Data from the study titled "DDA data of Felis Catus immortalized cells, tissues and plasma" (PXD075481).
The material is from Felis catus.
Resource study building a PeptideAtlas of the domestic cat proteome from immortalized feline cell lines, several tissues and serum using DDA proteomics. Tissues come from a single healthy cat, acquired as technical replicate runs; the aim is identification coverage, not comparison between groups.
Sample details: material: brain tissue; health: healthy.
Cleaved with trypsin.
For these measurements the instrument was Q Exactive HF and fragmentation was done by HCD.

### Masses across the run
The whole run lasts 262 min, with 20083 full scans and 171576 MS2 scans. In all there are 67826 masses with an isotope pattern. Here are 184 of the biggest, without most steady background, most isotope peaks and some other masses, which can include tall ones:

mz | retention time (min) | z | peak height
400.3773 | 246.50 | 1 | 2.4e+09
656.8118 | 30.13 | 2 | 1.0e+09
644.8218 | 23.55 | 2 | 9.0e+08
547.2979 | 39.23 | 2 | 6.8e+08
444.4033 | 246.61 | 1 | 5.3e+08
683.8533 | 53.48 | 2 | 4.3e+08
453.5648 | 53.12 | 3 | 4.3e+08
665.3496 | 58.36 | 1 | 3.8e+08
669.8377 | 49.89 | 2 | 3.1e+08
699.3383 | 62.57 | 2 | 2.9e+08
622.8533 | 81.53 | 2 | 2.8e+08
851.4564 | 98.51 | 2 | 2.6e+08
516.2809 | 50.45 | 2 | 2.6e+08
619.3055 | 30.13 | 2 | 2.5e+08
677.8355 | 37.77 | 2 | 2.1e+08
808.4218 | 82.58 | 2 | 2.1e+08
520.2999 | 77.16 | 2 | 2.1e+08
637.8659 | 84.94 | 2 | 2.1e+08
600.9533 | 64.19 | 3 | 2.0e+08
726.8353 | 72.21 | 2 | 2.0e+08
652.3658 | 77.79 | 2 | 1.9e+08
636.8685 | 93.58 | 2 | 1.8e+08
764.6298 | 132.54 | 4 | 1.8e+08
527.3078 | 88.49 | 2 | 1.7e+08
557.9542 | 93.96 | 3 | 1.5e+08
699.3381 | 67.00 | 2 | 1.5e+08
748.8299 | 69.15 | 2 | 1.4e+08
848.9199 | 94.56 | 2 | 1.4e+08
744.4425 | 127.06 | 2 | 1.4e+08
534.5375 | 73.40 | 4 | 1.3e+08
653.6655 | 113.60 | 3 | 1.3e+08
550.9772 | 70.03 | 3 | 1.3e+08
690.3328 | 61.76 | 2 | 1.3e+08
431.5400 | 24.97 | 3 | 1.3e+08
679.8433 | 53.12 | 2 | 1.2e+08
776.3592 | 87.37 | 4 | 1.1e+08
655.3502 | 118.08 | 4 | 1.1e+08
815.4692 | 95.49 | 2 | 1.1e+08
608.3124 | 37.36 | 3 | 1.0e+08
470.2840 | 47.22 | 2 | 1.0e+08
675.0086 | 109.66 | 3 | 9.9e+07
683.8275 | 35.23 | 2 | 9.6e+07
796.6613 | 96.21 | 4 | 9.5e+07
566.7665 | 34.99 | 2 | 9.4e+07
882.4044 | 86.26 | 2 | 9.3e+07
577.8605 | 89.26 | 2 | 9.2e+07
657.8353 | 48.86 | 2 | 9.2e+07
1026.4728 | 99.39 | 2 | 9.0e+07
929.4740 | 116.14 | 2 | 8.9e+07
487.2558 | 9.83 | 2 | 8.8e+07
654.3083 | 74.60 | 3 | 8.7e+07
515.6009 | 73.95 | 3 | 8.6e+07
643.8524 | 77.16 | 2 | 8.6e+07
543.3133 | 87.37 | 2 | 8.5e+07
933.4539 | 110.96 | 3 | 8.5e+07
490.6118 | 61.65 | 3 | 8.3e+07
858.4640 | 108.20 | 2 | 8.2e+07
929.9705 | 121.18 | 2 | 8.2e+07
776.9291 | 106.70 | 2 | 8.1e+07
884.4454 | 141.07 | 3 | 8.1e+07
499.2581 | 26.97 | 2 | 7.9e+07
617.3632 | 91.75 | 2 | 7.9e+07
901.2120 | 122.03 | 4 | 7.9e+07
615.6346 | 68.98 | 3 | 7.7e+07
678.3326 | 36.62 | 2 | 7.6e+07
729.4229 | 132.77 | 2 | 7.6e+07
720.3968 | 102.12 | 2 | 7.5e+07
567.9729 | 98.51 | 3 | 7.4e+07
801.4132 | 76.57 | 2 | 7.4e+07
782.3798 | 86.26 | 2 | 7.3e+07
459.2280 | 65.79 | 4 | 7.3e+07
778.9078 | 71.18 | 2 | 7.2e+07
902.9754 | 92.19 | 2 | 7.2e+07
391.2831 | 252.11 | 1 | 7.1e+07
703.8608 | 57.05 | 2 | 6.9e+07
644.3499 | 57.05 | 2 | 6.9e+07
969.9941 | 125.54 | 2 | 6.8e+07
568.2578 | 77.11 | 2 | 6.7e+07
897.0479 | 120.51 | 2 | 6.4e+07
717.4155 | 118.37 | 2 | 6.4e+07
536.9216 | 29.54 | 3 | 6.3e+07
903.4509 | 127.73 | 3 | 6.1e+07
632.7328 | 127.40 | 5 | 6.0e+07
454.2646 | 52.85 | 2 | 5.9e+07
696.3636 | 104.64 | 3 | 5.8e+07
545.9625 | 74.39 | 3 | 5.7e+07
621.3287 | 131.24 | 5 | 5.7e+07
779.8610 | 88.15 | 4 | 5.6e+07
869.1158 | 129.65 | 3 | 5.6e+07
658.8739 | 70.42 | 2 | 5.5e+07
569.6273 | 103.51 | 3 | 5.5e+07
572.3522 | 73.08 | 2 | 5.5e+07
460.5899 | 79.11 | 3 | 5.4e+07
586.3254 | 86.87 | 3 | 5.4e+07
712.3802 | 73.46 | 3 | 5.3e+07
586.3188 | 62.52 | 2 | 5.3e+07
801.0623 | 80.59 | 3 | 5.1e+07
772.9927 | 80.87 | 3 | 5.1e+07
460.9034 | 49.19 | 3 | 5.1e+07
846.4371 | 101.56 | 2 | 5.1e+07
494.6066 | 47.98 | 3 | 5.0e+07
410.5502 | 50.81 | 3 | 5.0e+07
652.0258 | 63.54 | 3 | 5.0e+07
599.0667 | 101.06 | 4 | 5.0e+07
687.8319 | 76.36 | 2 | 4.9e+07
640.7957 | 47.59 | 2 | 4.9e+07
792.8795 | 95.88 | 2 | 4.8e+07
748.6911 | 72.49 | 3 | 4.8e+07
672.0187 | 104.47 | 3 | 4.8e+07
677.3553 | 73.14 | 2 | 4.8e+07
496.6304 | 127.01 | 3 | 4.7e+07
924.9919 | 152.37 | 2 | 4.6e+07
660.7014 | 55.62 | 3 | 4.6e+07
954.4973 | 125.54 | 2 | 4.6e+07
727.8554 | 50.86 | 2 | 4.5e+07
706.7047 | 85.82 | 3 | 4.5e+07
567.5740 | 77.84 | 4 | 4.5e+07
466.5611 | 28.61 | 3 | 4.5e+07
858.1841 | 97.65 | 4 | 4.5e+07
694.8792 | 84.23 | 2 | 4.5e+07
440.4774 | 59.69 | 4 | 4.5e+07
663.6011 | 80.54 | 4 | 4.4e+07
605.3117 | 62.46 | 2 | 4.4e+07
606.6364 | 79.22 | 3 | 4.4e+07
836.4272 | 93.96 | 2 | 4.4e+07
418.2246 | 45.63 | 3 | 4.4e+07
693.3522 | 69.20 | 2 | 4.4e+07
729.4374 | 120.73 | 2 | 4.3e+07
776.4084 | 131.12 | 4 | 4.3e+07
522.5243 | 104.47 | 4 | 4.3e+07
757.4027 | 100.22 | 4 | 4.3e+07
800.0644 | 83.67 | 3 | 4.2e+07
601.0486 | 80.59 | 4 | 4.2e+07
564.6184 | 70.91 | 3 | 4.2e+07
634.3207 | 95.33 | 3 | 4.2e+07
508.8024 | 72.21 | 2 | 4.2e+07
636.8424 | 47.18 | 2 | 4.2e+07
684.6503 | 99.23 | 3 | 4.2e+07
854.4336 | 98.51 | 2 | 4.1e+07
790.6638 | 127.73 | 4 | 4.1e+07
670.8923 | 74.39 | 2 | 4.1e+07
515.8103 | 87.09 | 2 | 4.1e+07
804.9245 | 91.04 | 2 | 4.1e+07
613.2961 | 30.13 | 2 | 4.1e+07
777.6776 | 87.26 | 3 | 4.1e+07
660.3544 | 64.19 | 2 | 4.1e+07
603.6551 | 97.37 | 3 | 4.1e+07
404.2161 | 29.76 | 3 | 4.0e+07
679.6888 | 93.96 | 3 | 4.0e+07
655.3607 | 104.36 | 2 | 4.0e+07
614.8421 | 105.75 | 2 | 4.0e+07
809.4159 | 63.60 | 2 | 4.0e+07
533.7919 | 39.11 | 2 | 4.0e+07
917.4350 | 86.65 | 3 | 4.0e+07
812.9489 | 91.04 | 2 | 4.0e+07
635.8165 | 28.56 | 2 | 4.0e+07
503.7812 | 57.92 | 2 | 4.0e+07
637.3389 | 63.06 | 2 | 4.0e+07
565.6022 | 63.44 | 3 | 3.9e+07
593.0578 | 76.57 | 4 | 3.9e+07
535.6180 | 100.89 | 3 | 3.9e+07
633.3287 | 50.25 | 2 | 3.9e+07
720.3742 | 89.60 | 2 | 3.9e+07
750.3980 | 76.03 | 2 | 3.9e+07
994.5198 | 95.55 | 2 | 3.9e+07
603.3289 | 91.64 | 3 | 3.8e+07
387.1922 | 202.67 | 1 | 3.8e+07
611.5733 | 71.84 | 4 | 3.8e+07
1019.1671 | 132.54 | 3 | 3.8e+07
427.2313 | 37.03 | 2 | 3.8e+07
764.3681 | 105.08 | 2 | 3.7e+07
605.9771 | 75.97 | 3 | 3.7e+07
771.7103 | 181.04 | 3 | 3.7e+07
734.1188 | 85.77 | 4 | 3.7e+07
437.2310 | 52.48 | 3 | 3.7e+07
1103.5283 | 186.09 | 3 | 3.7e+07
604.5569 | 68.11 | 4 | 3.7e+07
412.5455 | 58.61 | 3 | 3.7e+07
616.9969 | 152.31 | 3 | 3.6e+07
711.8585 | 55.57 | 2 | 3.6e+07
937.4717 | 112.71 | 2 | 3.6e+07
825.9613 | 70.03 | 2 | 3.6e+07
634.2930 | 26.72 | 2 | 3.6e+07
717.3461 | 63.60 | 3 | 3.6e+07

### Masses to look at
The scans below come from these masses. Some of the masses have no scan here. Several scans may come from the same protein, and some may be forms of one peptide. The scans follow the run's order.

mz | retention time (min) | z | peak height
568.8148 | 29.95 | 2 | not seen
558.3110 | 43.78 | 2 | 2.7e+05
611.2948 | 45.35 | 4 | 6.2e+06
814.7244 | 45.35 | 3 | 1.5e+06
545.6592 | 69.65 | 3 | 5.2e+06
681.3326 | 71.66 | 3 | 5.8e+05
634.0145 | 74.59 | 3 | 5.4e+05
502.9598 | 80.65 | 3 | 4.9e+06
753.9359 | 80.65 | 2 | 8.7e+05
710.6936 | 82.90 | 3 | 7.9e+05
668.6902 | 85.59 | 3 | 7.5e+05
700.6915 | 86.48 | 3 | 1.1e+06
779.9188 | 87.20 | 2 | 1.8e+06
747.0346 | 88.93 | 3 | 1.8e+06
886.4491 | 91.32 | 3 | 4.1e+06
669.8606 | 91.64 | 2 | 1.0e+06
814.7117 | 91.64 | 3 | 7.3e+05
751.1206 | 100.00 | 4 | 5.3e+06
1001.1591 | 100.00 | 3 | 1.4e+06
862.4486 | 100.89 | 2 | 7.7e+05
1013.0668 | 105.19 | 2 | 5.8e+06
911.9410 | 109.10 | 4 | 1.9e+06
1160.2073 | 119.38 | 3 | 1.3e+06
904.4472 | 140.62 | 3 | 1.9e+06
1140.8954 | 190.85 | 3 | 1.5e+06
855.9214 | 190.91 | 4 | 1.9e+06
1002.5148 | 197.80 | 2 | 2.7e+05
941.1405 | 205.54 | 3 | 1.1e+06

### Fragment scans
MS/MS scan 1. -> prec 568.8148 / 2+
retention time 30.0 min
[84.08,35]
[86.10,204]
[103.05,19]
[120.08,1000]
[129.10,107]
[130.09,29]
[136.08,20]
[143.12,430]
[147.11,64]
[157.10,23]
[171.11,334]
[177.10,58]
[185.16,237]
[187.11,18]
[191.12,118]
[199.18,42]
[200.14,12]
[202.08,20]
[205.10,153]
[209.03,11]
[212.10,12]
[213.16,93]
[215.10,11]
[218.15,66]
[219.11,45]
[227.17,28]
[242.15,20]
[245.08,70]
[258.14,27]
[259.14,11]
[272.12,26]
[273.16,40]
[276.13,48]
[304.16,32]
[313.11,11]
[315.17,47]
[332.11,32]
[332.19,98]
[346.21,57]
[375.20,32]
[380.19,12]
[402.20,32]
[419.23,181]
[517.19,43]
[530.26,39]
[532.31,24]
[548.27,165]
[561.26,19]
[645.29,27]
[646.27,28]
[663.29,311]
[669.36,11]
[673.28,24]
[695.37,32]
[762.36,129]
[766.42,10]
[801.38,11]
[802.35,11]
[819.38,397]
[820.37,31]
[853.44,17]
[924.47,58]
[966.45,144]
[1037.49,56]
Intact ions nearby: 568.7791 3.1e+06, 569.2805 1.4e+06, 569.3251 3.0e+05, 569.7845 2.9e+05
Assignment: LVASAYSVAQK 0.99
Protein: 3'(2'),5'-bisphosphate nucleotidase 1 (BPNT1, M3XEI7)
Fragment matches:
a2: 185.16
imm L/I: 86.10
y1-H2O: 129.10
b2: 213.16
y1: 147.11
y9: 924.47
y3: 346.21
imm K-NH3: 84.08
y6: 695.37
y1-NH3: 130.09
y2-NH3: 258.14
y5: 532.31
imm Y: 136.08
y8: 853.44
y7: 766.42

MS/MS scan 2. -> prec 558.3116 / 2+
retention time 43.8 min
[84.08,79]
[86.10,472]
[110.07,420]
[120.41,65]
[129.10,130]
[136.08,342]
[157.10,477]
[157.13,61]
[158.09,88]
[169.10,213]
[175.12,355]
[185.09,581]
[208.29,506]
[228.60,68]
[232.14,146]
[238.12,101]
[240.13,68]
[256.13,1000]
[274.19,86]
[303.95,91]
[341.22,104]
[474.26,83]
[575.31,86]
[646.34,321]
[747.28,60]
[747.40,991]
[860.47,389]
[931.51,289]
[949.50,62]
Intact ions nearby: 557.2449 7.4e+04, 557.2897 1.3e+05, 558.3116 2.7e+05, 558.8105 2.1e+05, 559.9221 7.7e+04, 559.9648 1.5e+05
Assignment: SPAITATLEGR 0.99
Protein: NEDD8-activating enzyme E1 catalytic subunit (UBA3, A0ABI7W578)
Fragment matches:
b3: 256.13
y7: 747.40
b2: 185.09
a2: 157.10
imm L/I: 86.10
y8: 860.47
y1: 175.12
y6: 646.34
y9: 931.51
int PA: 169.10
y2: 232.14
b3-H2O: 238.12
y1-NH3: 158.09
y5: 575.31
y4: 474.26

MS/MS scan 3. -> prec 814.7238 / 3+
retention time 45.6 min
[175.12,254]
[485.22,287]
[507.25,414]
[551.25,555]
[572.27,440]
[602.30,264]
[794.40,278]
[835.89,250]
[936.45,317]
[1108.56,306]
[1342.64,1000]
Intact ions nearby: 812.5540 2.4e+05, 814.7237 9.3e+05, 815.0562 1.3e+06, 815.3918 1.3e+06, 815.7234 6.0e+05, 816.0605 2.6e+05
Assignment: RGVSGDREENSFSLNSSISSSAR 0.90
Protein: Microtubule-associated protein (MAP2, A0ABI7YUH5)
Fragment matches:
y13: 1342.64
b6: 572.27
y5: 507.25
y11: 1108.56
b9-NH3 2+: 485.22
y8: 794.40
y1: 175.12

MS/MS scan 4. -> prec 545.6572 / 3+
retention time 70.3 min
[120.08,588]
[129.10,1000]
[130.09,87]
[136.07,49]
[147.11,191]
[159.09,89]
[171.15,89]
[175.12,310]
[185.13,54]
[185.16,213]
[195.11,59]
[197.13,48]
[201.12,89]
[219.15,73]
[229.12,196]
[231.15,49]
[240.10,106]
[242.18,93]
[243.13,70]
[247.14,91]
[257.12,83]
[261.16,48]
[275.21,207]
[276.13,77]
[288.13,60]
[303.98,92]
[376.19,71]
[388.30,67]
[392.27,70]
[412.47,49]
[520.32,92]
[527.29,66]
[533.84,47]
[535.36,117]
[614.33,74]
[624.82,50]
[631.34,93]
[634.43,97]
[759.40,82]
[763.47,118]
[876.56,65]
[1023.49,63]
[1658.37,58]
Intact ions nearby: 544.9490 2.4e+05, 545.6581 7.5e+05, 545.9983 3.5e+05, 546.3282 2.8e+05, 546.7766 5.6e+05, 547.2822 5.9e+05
Assignment: KVFQQQLEVFLKK 0.99
Protein: Betaine--homocysteine S-methyltransferase 1 (BHMT, A0ABI7YFE4)
Fragment matches:
y1-H2O: 129.10
imm F: 120.08
y2: 275.21
y1: 147.11
y6: 763.47
y4: 535.36
y5: 634.43
y1-NH3: 130.09
b6: 759.40
b5-NH3: 614.33
int EVF: 376.19
y3: 388.30
y7: 876.56

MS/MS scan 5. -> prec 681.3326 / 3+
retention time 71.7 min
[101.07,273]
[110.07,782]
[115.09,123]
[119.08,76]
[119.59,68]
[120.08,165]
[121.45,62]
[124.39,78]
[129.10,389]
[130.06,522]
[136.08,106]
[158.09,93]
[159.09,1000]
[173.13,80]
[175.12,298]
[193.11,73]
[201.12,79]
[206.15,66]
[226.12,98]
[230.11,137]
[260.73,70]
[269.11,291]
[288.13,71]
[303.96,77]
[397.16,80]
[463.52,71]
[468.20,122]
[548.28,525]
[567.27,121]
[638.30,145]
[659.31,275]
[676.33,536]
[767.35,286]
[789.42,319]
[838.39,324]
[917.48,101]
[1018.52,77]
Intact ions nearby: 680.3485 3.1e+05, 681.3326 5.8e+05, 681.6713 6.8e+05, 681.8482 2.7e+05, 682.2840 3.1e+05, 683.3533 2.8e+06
Assignment: HMQAVAEAWTQLQGSSAAR 0.99
Protein: Spectrin beta chain (SPTBN2, A0ABI8ASC8)
Fragment matches:
imm W: 159.09
imm H: 110.07
y7: 676.33
y6: 548.28
b8: 838.39
y8: 789.42
y1: 175.12
b2: 269.11
b7: 767.35
y7-NH3: 659.31
imm Q: 101.07
b6: 638.30
int TQ: 230.11
b4: 468.20
b5: 567.27
y9: 917.48
y1-NH3: 158.09
b3: 397.16
y10: 1018.52
int WT: 288.13

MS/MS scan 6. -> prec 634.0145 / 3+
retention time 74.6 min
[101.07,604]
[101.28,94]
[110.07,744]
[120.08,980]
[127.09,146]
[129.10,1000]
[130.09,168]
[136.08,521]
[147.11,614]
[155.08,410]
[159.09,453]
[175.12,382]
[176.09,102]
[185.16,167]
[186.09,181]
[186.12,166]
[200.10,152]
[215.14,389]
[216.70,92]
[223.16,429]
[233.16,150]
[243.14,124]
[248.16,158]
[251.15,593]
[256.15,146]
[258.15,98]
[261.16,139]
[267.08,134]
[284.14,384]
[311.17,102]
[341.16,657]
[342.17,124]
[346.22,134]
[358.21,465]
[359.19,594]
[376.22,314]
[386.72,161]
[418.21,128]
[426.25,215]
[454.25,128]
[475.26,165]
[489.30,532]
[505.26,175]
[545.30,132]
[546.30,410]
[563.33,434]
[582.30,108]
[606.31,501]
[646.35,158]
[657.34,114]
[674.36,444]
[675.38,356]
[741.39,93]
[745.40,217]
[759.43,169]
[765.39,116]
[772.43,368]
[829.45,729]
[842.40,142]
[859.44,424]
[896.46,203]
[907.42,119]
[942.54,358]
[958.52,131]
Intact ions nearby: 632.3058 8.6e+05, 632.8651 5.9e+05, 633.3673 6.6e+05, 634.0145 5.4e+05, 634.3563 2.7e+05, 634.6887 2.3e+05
Assignment: KQFAAQANVIGPWIQTK 0.99
Protein: Actinin alpha 1 (ACTN1, A0ABI8AET1)
Fragment matches:
y1-H2O: 129.10
b2-H2O 2+: 120.08
y7: 829.45
y1: 147.11
imm Q: 101.07
y3-NH3: 359.19
y4: 489.30
y3-H2O: 358.21
imm W: 159.09
b6: 674.36
b8: 859.44
int GP: 155.08
b5: 546.30
int PW: 284.14
y6: 772.43
y8: 942.54
y5: 675.38
y3: 376.22
b7: 745.40
int AN: 186.09
y1-NH3: 130.09
b4: 475.26
y6 2+: 386.72
y2: 248.16
int AQ: 200.10
int GP-CO: 127.09
b9: 958.52
int IGPW: 454.25
int QFAA: 418.21
b6-NH3: 657.34

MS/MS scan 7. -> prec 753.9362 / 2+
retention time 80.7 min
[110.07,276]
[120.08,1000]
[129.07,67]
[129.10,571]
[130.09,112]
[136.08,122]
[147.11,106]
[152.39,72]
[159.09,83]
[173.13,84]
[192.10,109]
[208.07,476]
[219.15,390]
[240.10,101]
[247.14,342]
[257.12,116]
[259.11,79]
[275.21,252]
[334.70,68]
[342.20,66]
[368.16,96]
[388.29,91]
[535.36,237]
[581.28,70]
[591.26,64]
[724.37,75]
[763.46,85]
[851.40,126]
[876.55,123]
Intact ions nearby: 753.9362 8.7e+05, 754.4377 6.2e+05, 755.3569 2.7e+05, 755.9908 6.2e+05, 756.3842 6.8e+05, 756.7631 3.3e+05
Relative to scan 4, this peptide measures about 128.09 Da lighter. Recurring here: that scan's y1, y2, y3, y4, y6 and y7.
Assignment: VFQQQLEVFLKK 0.99
Protein: Betaine--homocysteine S-methyltransferase 1 (BHMT, A0ABI7YFE4)
Fragment matches:
imm F: 120.08
y1-H2O: 129.10
a2: 219.15
b2: 247.14
y2: 275.21
y4: 535.36
y7: 876.55
int QQ: 257.12
y1-NH3: 130.09
y1: 147.11
y3: 388.29
y6: 763.46
int LEV: 342.20

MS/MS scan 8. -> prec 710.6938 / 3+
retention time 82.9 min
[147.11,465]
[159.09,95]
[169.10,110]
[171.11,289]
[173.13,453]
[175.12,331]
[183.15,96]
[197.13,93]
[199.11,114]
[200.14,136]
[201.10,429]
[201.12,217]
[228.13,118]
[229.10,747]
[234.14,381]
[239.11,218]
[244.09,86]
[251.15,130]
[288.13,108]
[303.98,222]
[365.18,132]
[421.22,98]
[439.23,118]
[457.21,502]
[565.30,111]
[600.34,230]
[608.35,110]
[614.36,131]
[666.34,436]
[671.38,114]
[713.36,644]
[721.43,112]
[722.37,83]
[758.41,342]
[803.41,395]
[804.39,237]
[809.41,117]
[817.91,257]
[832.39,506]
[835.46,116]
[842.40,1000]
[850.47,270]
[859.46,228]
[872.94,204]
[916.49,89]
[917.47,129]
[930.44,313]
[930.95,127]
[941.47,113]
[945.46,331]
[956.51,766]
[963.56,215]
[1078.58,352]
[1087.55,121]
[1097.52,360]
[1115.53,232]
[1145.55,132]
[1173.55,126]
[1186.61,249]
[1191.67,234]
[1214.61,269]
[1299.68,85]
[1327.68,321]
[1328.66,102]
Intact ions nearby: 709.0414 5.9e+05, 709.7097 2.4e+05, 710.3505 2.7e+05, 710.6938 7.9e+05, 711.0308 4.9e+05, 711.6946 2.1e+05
Assignment: NLRDVDEVSSVLHTSIMSK 0.99
Protein: T-complex protein 1 subunit theta (CCT8, A0ABI7Y1X6)
Fragment matches:
b7: 842.40
b6: 713.36
y1: 147.11
y6: 666.34
y7: 803.41
y2: 234.14
b10-H2O: 1097.52
b12: 1327.68
b15-H2O 2+: 817.91
b10: 1115.53
a2: 200.14
y3: 365.18
int LHTS: 439.23
b2: 228.13
b8: 941.47
y5: 565.30
y8: 916.49
a12: 1299.68

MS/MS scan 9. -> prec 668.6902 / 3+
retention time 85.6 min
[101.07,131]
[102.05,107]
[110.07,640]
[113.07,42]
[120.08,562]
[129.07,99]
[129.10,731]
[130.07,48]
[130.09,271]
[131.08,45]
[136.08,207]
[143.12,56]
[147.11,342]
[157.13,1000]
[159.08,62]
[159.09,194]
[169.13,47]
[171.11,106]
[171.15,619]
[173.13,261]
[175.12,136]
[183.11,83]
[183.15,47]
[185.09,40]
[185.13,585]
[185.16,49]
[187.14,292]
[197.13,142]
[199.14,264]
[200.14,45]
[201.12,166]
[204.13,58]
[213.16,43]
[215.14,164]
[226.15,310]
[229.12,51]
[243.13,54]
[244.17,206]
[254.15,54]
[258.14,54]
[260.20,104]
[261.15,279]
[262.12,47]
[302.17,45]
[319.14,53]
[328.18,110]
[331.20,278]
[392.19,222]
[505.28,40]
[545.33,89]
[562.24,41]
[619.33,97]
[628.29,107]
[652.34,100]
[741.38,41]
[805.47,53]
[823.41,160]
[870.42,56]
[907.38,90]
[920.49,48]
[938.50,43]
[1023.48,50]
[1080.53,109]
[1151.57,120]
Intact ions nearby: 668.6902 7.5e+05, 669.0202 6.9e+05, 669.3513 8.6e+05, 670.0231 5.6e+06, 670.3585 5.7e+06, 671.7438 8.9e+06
Assignment: VVELPKTDEGLGFNIMGGK 0.99
Protein: Protein lin-7 homolog (LIN7B, A0ABI7YFT8)
Fragment matches:
y1-H2O: 129.10
a2: 171.15
imm F: 120.08
y1: 147.11
y3: 261.15
y1-NH3: 130.09
b2: 199.14
y4: 392.19
y8: 823.41
b3: 328.18
imm E: 102.05
int PKTDEG: 628.29
y2: 204.13
int GFN: 319.14
y3 2+: 131.08
b14-H2O 2+: 741.38
y5: 505.28

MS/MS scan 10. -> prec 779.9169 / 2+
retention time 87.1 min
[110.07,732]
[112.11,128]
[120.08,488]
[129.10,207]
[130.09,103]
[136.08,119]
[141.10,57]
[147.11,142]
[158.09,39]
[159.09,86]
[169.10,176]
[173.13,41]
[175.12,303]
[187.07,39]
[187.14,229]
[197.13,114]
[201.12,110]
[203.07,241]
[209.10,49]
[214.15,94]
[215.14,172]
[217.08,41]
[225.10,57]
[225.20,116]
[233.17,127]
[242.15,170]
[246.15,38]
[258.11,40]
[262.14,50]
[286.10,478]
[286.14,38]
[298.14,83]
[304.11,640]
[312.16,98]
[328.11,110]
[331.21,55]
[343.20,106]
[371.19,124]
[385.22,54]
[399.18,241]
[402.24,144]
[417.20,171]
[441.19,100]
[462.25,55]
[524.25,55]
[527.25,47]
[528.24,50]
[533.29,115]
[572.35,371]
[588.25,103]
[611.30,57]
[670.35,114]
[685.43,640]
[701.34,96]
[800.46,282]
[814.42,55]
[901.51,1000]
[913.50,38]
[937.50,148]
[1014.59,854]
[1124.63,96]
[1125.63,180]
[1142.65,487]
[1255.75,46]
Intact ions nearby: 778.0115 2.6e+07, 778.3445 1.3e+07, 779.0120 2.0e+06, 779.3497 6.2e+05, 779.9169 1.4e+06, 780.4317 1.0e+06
Assignment: SDTLQITDLGIAGVR 0.99
Protein: Microtubule-associated protein (MAP2, A0ABI7YUH5)
Fragment matches:
y9: 901.51
y10: 1014.59
b3: 304.11
y7: 685.43
y11: 1142.65
b3-H2O: 286.10
y6: 572.35
y1: 175.12
y8: 800.46
b4-H2O: 399.18
b2: 203.07
int TL-CO: 187.14
y11-NH3: 1125.63
int TL: 215.14
b4: 417.20
int LQ: 242.15
y4: 402.24
int TL-H2O: 197.13
int TLQ: 343.20
y11-H2O: 1124.63
int LQ-CO: 214.15
y3: 331.21
y4-NH3: 385.22
b5-H2O: 527.25
int DT: 217.08
y1-NH3: 158.09
int DLG: 286.14

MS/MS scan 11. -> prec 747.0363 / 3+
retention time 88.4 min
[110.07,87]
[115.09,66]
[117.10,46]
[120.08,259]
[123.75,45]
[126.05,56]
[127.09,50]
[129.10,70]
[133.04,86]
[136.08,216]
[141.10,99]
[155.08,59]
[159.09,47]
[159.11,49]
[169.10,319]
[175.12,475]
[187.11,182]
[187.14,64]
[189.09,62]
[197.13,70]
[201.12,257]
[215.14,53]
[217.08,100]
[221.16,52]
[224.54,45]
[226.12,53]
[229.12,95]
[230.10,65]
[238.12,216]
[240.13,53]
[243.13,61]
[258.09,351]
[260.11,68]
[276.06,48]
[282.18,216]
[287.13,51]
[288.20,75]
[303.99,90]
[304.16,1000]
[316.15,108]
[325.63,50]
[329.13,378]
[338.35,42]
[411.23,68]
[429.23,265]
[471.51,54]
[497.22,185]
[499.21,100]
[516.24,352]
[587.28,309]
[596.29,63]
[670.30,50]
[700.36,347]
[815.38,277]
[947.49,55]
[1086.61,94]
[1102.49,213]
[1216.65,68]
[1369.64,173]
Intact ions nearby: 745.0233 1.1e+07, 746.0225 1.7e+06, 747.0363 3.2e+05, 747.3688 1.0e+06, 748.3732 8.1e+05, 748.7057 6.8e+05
Assignment: LSVEIPC(cam)APAVSEADLAPDER 0.99
Protein: Microtubule-associated protein (MAP2, A0ABI7YUH5)
Fragment matches:
y2: 304.16
y1: 175.12
int PC(cam)A: 329.13
y4: 516.24
int PC(cam): 258.09
y6: 700.36
int AP: 169.10
y5: 587.28
y7: 815.38
b4: 429.23
b2: 201.12
b3-H2O: 282.18
y10: 1102.49
int PC(cam)APA: 497.22
int SV: 187.11
y13: 1369.64
int SVE: 316.15
int SE: 217.08
y4-NH3: 499.21
int AP-CO: 141.10
int VE: 229.12
imm C(cam): 133.04
b4-H2O: 411.23
int PC(cam)-CO: 230.10
int PC(cam)APAV: 596.29
int SE-CO: 189.09
int EI: 243.13
int APA: 240.13
y2-NH3: 287.13
int SV-CO: 159.11

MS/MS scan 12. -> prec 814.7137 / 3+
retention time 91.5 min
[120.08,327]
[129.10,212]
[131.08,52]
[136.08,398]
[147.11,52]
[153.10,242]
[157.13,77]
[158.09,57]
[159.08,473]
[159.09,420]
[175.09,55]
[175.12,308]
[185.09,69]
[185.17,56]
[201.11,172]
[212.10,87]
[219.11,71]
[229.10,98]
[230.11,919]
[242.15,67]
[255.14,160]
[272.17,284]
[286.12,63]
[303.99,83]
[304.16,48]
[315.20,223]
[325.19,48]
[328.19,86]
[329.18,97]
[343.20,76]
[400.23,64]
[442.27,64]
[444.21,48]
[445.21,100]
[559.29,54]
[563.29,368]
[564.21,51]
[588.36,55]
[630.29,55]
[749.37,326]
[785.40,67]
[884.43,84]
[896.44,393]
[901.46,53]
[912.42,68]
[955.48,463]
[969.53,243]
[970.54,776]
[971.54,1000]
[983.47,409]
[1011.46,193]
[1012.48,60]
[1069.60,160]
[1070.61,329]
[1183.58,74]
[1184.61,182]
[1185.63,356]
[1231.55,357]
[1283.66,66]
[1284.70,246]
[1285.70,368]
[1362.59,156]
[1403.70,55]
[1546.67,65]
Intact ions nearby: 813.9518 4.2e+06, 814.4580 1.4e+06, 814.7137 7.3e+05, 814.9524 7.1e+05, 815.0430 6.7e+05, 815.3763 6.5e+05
Assignment: GTWERPGGAAPMGYDFWYQPR 0.99
Protein: Methanethiol oxidase (SELENBP1, A0ABI7Z859)
Fragment matches:
b2: 159.08
a10: 955.48
imm W: 159.09
b10: 983.47
imm Y: 136.08
y6: 896.44
y4: 563.29
y9: 1231.55
imm F: 120.08
y5: 749.37
y1: 175.12
y2: 272.17
y7: 1011.46
y2-NH3: 255.14
y10: 1362.59
int PGG: 212.10
a9: 884.43
b9: 912.42
b15: 1546.67
y3: 400.23
int PMG: 286.12
y1-NH3: 158.09
b5: 630.29
a2: 131.08
int PMGYD: 564.21

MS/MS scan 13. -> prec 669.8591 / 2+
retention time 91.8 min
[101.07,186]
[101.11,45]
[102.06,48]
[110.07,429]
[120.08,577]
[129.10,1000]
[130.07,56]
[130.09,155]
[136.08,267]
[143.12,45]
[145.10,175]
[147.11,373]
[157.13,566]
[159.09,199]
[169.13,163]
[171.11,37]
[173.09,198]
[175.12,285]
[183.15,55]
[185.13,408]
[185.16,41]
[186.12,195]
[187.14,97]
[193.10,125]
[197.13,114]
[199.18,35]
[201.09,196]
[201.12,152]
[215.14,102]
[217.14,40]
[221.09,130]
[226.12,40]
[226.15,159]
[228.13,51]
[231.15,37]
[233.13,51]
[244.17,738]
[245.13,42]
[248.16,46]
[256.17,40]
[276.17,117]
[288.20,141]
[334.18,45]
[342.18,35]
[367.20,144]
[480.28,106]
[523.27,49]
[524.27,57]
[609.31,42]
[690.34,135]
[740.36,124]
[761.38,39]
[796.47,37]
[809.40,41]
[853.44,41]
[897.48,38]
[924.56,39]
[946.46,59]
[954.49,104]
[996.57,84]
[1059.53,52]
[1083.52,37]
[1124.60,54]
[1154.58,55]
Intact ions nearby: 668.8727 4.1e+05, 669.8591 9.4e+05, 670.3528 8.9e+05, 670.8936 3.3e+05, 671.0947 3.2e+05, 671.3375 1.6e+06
Assignment: ALAETLMELGYK 0.99
Protein: Serine hydroxymethyltransferase (SHMT1, A0ABI7XTY9)
Fragment matches:
y1-H2O: 129.10
a2: 157.13
b2: 185.13
y1: 147.11
imm Y: 136.08
y1-NH3: 130.09
y3: 367.20
y6: 740.36
y4: 480.28
y8: 954.49
y10: 1154.58
imm E: 102.06
imm K: 101.11
int LGY: 334.18
y7: 853.44
b3: 256.17

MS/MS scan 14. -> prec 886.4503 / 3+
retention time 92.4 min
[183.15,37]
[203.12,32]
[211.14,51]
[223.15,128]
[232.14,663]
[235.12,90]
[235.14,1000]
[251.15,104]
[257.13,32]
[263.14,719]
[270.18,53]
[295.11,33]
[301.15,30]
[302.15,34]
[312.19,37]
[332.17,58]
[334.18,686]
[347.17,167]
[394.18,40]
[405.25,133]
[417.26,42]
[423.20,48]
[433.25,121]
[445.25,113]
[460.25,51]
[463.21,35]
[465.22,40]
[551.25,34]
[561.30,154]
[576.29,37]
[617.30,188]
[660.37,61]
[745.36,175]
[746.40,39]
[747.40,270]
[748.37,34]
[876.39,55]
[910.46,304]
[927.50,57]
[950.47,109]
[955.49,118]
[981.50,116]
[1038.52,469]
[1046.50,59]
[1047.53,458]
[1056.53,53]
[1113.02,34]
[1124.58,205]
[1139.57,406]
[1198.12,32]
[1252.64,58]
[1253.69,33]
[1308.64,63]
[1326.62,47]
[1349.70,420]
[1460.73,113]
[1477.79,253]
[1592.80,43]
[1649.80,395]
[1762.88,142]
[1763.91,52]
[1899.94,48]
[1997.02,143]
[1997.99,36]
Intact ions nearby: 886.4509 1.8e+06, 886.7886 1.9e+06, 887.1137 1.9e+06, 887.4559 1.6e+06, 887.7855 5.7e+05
Assignment: YVAVMPPHIGDQPLTGAYSVTLDGR 0.99
Protein: a variant or close relative of NAD(P)-binding domain-containing protein (BLVRB, A0ABI8AMI3)
Fragment matches:
a2: 235.14
b2: 263.14
b3: 334.18
y2: 232.14
y10: 1038.52
y20 2+: 1047.53
y13: 1349.70
y11: 1139.57
y16: 1649.80
y8: 910.46
y7: 747.40
y14: 1477.79
int PPHIGD: 617.30
y3: 347.17
y5: 561.30
y19: 1997.02
y17: 1762.88
a4: 405.25
int HI-CO: 223.15
b4: 433.25
y9: 981.50
int PPHI: 445.25
y14-NH3: 1460.73
y18 2+: 950.47
int HI: 251.15
int PH: 235.12
b12: 1308.64
y6: 660.37
y12: 1252.64
int PPH: 332.17
int VAV: 270.18
y4: 460.25
int PL: 211.14
int HIGD: 423.20
y18: 1899.94
y15: 1592.80
int PL-CO: 183.15
int PLT: 312.19
b19: 1997.99
int MPPH: 463.21
int AVM: 302.15
y23 2+: 1198.12

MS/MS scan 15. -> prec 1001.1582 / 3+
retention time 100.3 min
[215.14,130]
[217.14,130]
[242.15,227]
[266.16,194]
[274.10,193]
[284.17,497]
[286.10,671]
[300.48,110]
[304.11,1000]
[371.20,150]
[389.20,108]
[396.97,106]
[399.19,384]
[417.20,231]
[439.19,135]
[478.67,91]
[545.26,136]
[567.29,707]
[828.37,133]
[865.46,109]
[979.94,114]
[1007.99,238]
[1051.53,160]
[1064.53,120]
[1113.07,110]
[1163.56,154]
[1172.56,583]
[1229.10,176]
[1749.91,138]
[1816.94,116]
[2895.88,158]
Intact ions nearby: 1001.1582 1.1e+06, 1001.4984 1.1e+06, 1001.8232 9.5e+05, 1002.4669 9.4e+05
Assignment: SDTLQITDLGIAGVREEFVETC(cam)PGEHK 0.90
Protein: Microtubule-associated protein (MAP2, A0ABI7YUH5)
Fragment matches:
b3: 304.11
y5: 567.29
b3-H2O: 286.10
y21 2+: 1172.56
y2: 284.17
b4-H2O: 399.19
y18 2+: 1007.99
b4: 417.20
int LQ: 242.15
y2-H2O: 266.16
y22 2+: 1229.10
y21-H2O 2+: 1163.56
b5: 545.26
y7: 828.37
int TL: 215.14
y19 2+: 1064.53

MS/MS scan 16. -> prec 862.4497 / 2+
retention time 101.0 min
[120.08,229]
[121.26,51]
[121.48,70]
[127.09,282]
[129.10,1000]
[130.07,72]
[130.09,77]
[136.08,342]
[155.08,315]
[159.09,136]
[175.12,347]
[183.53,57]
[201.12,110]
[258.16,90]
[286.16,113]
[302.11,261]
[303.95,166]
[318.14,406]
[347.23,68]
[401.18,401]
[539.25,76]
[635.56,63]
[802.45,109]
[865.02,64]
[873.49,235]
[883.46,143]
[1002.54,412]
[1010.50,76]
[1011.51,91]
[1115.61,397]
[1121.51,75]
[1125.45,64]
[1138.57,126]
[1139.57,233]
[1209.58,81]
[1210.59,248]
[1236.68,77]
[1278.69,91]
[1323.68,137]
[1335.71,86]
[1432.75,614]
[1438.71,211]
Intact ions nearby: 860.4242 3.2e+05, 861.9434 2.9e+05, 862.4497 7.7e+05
Assignment: YKPGYLEATLNWLR 0.98
Protein: inorganic diphosphatase (PPA2, A0ABI7ZF46)
Fragment matches:
y12: 1432.75
y8: 1002.54
int PGY: 318.14
y9: 1115.61
y1: 175.12
imm Y: 136.08
y7: 873.49
imm W: 159.09
y6: 802.45
y10: 1278.69
y11: 1335.71

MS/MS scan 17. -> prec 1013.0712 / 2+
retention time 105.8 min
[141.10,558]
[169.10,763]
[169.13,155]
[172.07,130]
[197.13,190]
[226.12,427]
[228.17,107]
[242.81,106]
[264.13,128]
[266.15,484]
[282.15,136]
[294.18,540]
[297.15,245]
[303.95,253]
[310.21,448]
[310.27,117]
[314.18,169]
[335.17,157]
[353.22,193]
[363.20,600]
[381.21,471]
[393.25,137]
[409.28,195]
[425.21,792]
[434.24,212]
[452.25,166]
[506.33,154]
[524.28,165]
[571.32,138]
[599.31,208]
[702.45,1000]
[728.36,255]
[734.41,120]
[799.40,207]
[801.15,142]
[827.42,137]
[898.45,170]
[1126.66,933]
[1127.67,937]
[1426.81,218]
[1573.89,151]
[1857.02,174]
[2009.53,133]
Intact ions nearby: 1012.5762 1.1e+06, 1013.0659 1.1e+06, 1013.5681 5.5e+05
Assignment: none found
A peptide near this m/z would explain some peaks: APPSVFAEVPQAQPVLVFK (2+, m/z 1012.58): b2 169.10, b3 266.15, y2 294.18, y3 393.25, b5 452.25, y6 702.45, b8 799.40, y10 1126.66

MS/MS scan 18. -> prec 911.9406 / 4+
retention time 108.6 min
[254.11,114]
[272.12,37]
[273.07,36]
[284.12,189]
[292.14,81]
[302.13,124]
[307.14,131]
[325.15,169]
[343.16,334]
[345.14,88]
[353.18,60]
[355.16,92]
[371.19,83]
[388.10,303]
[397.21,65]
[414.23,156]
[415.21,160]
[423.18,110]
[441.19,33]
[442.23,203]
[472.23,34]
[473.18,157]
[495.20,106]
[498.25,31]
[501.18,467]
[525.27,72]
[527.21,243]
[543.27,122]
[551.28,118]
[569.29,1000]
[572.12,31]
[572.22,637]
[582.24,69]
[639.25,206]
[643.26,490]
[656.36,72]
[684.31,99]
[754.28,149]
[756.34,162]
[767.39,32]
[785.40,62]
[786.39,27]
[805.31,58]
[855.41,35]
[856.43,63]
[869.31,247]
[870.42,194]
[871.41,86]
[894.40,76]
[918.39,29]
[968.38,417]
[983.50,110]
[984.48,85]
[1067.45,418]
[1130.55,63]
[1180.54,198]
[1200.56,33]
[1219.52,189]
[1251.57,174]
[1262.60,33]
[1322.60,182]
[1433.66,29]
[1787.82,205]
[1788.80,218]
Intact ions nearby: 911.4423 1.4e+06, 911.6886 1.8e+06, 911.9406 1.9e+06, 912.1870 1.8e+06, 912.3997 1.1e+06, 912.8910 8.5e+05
Assignment: ATELQLEATQDLTPSSAVPQEGDMFLSVDPGHMK at M+2 0.90
Protein: Microtubule-associated protein (MAP2, A0ABI7YUH5)
Fragment matches:
y5: 569.29
int PSSA: 343.16
int PQEGD: 527.21
y16: 1787.82
int QLEA: 442.23
y8: 870.42
b3-H2O: 284.12
b4: 415.21
b3: 302.13
b5: 543.27
int PSS-H2O: 254.11
y9: 983.50
int PGHM: 423.18
y6: 684.31
int PQE: 355.16
int TQD: 345.14
int ELQ: 371.19
int PGH: 292.14
y16 2+: 894.40
b5-H2O: 525.27
b6: 656.36
b4-H2O: 397.21
y10: 1130.55
b8: 856.43
b7: 785.40
int ELQ-H2O: 353.18
int PSS: 272.12
y4: 472.23
b11: 1200.56
b7-H2O: 767.39
y13: 1433.66

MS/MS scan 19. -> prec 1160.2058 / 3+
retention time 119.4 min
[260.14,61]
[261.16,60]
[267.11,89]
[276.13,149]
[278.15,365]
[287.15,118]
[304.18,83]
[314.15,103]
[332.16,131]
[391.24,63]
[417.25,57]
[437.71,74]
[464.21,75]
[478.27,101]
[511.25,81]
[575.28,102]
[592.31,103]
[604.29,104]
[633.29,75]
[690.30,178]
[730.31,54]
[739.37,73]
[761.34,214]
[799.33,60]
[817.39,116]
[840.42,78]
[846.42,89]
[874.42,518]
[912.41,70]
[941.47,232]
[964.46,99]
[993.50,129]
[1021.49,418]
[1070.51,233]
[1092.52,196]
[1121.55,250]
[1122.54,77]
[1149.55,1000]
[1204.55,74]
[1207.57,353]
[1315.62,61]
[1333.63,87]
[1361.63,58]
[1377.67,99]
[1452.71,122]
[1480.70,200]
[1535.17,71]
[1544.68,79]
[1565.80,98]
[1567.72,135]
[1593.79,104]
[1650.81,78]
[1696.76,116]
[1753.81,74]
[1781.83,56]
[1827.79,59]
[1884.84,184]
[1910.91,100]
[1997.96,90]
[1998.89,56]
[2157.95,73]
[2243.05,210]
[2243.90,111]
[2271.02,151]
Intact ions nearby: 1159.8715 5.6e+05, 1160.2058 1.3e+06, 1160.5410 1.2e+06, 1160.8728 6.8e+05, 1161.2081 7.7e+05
Assignment: unknown

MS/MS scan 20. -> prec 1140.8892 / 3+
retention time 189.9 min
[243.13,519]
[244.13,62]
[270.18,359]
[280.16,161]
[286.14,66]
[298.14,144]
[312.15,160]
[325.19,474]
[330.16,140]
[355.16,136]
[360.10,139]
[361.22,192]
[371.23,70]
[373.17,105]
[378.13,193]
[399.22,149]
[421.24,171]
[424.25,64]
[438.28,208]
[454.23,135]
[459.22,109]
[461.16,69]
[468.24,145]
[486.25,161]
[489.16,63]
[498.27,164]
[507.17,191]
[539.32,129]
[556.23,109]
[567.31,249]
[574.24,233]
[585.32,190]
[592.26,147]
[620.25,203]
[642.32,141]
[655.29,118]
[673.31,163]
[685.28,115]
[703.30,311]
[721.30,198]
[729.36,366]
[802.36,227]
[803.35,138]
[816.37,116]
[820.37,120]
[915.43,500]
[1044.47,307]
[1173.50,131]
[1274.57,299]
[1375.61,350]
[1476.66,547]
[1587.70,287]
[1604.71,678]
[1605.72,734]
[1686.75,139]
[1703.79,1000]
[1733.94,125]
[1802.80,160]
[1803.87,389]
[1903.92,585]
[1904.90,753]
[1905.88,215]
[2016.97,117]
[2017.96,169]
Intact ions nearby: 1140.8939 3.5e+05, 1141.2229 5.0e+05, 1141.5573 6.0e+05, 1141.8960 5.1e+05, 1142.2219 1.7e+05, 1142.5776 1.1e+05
Assignment: GVIESVVTIEDDFITVVQTTTEEGESGSHSVR 0.99
Protein: Microtubule-associated protein (MAP2, A0ABI7YUH5)
Fragment matches:
y16: 1703.79
y15 isotope: 1605.72
y15: 1604.71
y18: 1903.92
y14: 1476.66
int IE: 243.13
y9: 915.43
y7: 729.36
b3: 270.18
y13: 1375.61
y10: 1044.47
y12: 1274.57
y15-NH3: 1587.70
b6-H2O: 567.31
int DDF: 378.13
y3: 361.22
int EDDF: 507.17
b6: 585.32
y19 isotope: 2017.96
y4: 498.27
b5: 486.25
int IES-H2O: 312.15
b4: 399.22
b5-H2O: 468.24
y6: 642.32
int IES: 330.16
y16-NH3: 1686.75
int EDD: 360.10
y11: 1173.50
y19: 2016.97
a4: 371.23

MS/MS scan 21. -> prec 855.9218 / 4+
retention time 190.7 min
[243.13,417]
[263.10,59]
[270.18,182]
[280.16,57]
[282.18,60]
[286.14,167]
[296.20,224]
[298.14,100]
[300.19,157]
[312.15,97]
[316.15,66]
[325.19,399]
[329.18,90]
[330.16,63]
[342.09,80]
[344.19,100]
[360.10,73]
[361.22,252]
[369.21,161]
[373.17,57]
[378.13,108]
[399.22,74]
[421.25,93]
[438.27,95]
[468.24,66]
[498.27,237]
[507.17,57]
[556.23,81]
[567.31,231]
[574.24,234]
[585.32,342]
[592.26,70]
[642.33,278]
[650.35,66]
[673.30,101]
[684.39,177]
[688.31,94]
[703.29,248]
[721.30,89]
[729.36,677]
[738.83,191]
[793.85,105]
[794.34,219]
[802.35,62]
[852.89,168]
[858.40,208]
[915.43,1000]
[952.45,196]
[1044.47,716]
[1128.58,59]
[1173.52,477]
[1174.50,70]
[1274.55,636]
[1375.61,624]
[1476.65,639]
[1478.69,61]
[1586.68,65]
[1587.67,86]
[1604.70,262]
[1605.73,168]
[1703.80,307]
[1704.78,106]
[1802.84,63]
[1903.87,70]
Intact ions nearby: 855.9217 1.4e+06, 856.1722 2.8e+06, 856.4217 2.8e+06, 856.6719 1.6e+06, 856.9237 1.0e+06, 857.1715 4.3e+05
The same neutral mass as scan 20, at another charge. Recurring here: scan 20's y9, y10, y11, y12, y13, y14, y15 and y16.
Assignment: GVIESVVTIEDDFITVVQTTTEEGESGSHSVR 0.99
Protein: Microtubule-associated protein (MAP2, A0ABI7YUH5)
Fragment matches:
y9: 915.43
y10: 1044.47
y7: 729.36
y14: 1476.65
y12: 1274.55
y13: 1375.61
y11: 1173.52
int IE: 243.13
b6: 585.32
y16: 1703.80
y6: 642.33
y15: 1604.70
y3: 361.22
y4: 498.27
b6-H2O: 567.31
y15-NH3 2+: 794.34
y8: 858.40
y18 2+: 952.45
y14 2+: 738.83
b3: 270.18
b7: 684.39
int VVT: 300.19
int DDF: 378.13
y15-H2O 2+: 793.85
int ESV-H2O: 298.14
y3-NH3: 344.19
int IES-H2O: 312.15
y13 2+: 688.31
int VQT: 329.18
y15-NH3: 1587.67
int EDD-H2O: 342.09
b4: 399.22
int EDD: 360.10
y18: 1903.87
int ESV: 316.15
b5-H2O: 468.24
y15-H2O: 1586.68
int IES: 330.16
y17: 1802.84
int VVT-H2O: 282.18
int DF: 263.10
int EDDF: 507.17

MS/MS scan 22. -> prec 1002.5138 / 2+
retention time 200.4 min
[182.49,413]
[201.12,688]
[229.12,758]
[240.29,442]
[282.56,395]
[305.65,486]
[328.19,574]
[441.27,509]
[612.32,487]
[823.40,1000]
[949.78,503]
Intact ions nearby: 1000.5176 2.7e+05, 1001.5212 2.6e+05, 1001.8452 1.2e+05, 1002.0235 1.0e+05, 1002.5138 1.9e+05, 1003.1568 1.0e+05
Assignment: VVELPKTDEGLGFNIMGGK 0.60; or anything else 0.40
Protein: Protein lin-7 homolog (LIN7B, A0ABI7YFT8), if the peptide is right
Fragment matches:
y8: 823.40
b3: 328.19
b4: 441.27

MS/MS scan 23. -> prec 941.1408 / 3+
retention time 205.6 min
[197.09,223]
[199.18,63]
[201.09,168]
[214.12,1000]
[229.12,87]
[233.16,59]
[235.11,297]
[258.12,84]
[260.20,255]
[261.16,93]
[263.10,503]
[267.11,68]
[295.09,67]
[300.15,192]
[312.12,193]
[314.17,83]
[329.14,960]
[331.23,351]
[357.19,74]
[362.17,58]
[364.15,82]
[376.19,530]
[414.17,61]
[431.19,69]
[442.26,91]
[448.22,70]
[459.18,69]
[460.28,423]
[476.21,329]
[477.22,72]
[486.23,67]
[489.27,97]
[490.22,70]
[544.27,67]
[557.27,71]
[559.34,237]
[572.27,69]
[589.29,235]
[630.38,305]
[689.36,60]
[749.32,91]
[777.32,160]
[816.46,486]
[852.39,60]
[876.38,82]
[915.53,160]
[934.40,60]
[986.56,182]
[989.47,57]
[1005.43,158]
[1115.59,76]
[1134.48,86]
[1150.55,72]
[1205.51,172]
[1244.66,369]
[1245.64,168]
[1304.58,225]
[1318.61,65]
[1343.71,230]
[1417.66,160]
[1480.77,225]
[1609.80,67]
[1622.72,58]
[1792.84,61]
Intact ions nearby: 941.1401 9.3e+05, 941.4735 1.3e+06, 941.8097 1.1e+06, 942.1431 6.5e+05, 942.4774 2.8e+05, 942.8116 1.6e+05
Assignment: NVDFLIAEYFEHVEEAVWAVEALK 0.99
Protein: Betaine--homocysteine S-methyltransferase 1 (BHMT, A0ABI7YFE4)
Fragment matches:
b2: 214.12
b3: 329.14
int DFL: 376.19
int DF: 263.10
y7: 816.46
y4: 460.28
y11: 1244.66
y3: 331.23
b4: 476.21
y6: 630.38
int DF-CO: 235.11
y2: 260.20
y5: 559.34
b5: 589.29
y12: 1343.71
y13: 1480.77
b2-NH3: 197.09
b3-NH3: 312.12
int EAV: 300.15
y9: 986.56
int AE: 201.09
y8: 915.53
int DFLI: 489.27
int FL: 261.16
y4-H2O: 442.26
int VE: 229.12
int WA: 258.12
int IAE: 314.17
int AEY: 364.15
y10: 1115.59
int AVW: 357.19
a4: 448.22
b4-NH3: 459.18
b5-NH3: 572.27
int EH: 267.11
y14: 1609.80
int FEH: 414.17
int FL-CO: 233.16
int VDF: 362.17

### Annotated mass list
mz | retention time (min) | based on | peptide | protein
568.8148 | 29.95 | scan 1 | LVASAYSVAQK | BPNT1
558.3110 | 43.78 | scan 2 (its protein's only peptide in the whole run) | SPAITATLEGR | UBA3 (rests on one peptide)
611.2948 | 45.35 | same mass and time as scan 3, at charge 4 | RGVSGDREENSFSLNSSISSSAR | MAP2
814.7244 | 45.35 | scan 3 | RGVSGDREENSFSLNSSISSSAR | MAP2
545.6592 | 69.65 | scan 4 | KVFQQQLEVFLKK | BHMT
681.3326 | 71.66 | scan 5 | HMQAVAEAWTQLQGSSAAR | SPTBN2
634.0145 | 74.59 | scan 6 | KQFAAQANVIGPWIQTK | ACTN1
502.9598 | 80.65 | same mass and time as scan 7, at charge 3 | VFQQQLEVFLKK | BHMT
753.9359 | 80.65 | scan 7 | VFQQQLEVFLKK | BHMT
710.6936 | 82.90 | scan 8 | NLRDVDEVSSVLHTSIMSK | CCT8
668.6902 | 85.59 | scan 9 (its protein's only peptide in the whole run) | VVELPKTDEGLGFNIMGGK | LIN7B (rests on one peptide)
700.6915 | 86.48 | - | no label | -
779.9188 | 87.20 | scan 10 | SDTLQITDLGIAGVR | MAP2
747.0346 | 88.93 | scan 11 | LSVEIPC(cam)APAVSEADLAPDER | MAP2
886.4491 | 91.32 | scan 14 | YVAVMPPHIGDQPLTGAYSVTLDGR | a variant or close relative of BLVRB
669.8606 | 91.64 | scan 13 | ALAETLMELGYK | SHMT1
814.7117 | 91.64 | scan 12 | GTWERPGGAAPMGYDFWYQPR | SELENBP1
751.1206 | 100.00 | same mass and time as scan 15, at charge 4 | SDTLQITDLGIAGVREEFVETC(cam)PGEHK | MAP2
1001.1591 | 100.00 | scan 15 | SDTLQITDLGIAGVREEFVETC(cam)PGEHK | MAP2
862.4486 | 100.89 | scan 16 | YKPGYLEATLNWLR | PPA2
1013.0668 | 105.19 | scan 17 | no label | -
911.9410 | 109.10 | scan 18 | ATELQLEATQDLTPSSAVPQEGDMFLSVDPGHMK at M+2 | MAP2
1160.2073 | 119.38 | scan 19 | no label | -
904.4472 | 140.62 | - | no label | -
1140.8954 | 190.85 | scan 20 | GVIESVVTIEDDFITVVQTTTEEGESGSHSVR | MAP2
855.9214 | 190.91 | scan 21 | GVIESVVTIEDDFITVVQTTTEEGESGSHSVR | MAP2
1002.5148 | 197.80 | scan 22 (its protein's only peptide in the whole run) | VVELPKTDEGLGFNIMGGK (uncertain) | LIN7B, if the peptide is right (rests on one peptide)
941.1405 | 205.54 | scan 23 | NVDFLIAEYFEHVEEAVWAVEALK | BHMT

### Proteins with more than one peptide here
- Scans 3, 10, 11, 15, 18, 20 and 21: 6 peptides of Microtubule-associated protein (MAP2, A0ABI7YUH5). These scans cover residues 1241-1274, 1343-1363, 1426-1484 and 1726-1748 of its 2001 residues.
- Scans 4, 7 and 23: 3 peptides of Betaine--homocysteine S-methyltransferase 1 (BHMT, A0ABI7YFE4). These scans cover residues 139-175 of its 407 residues.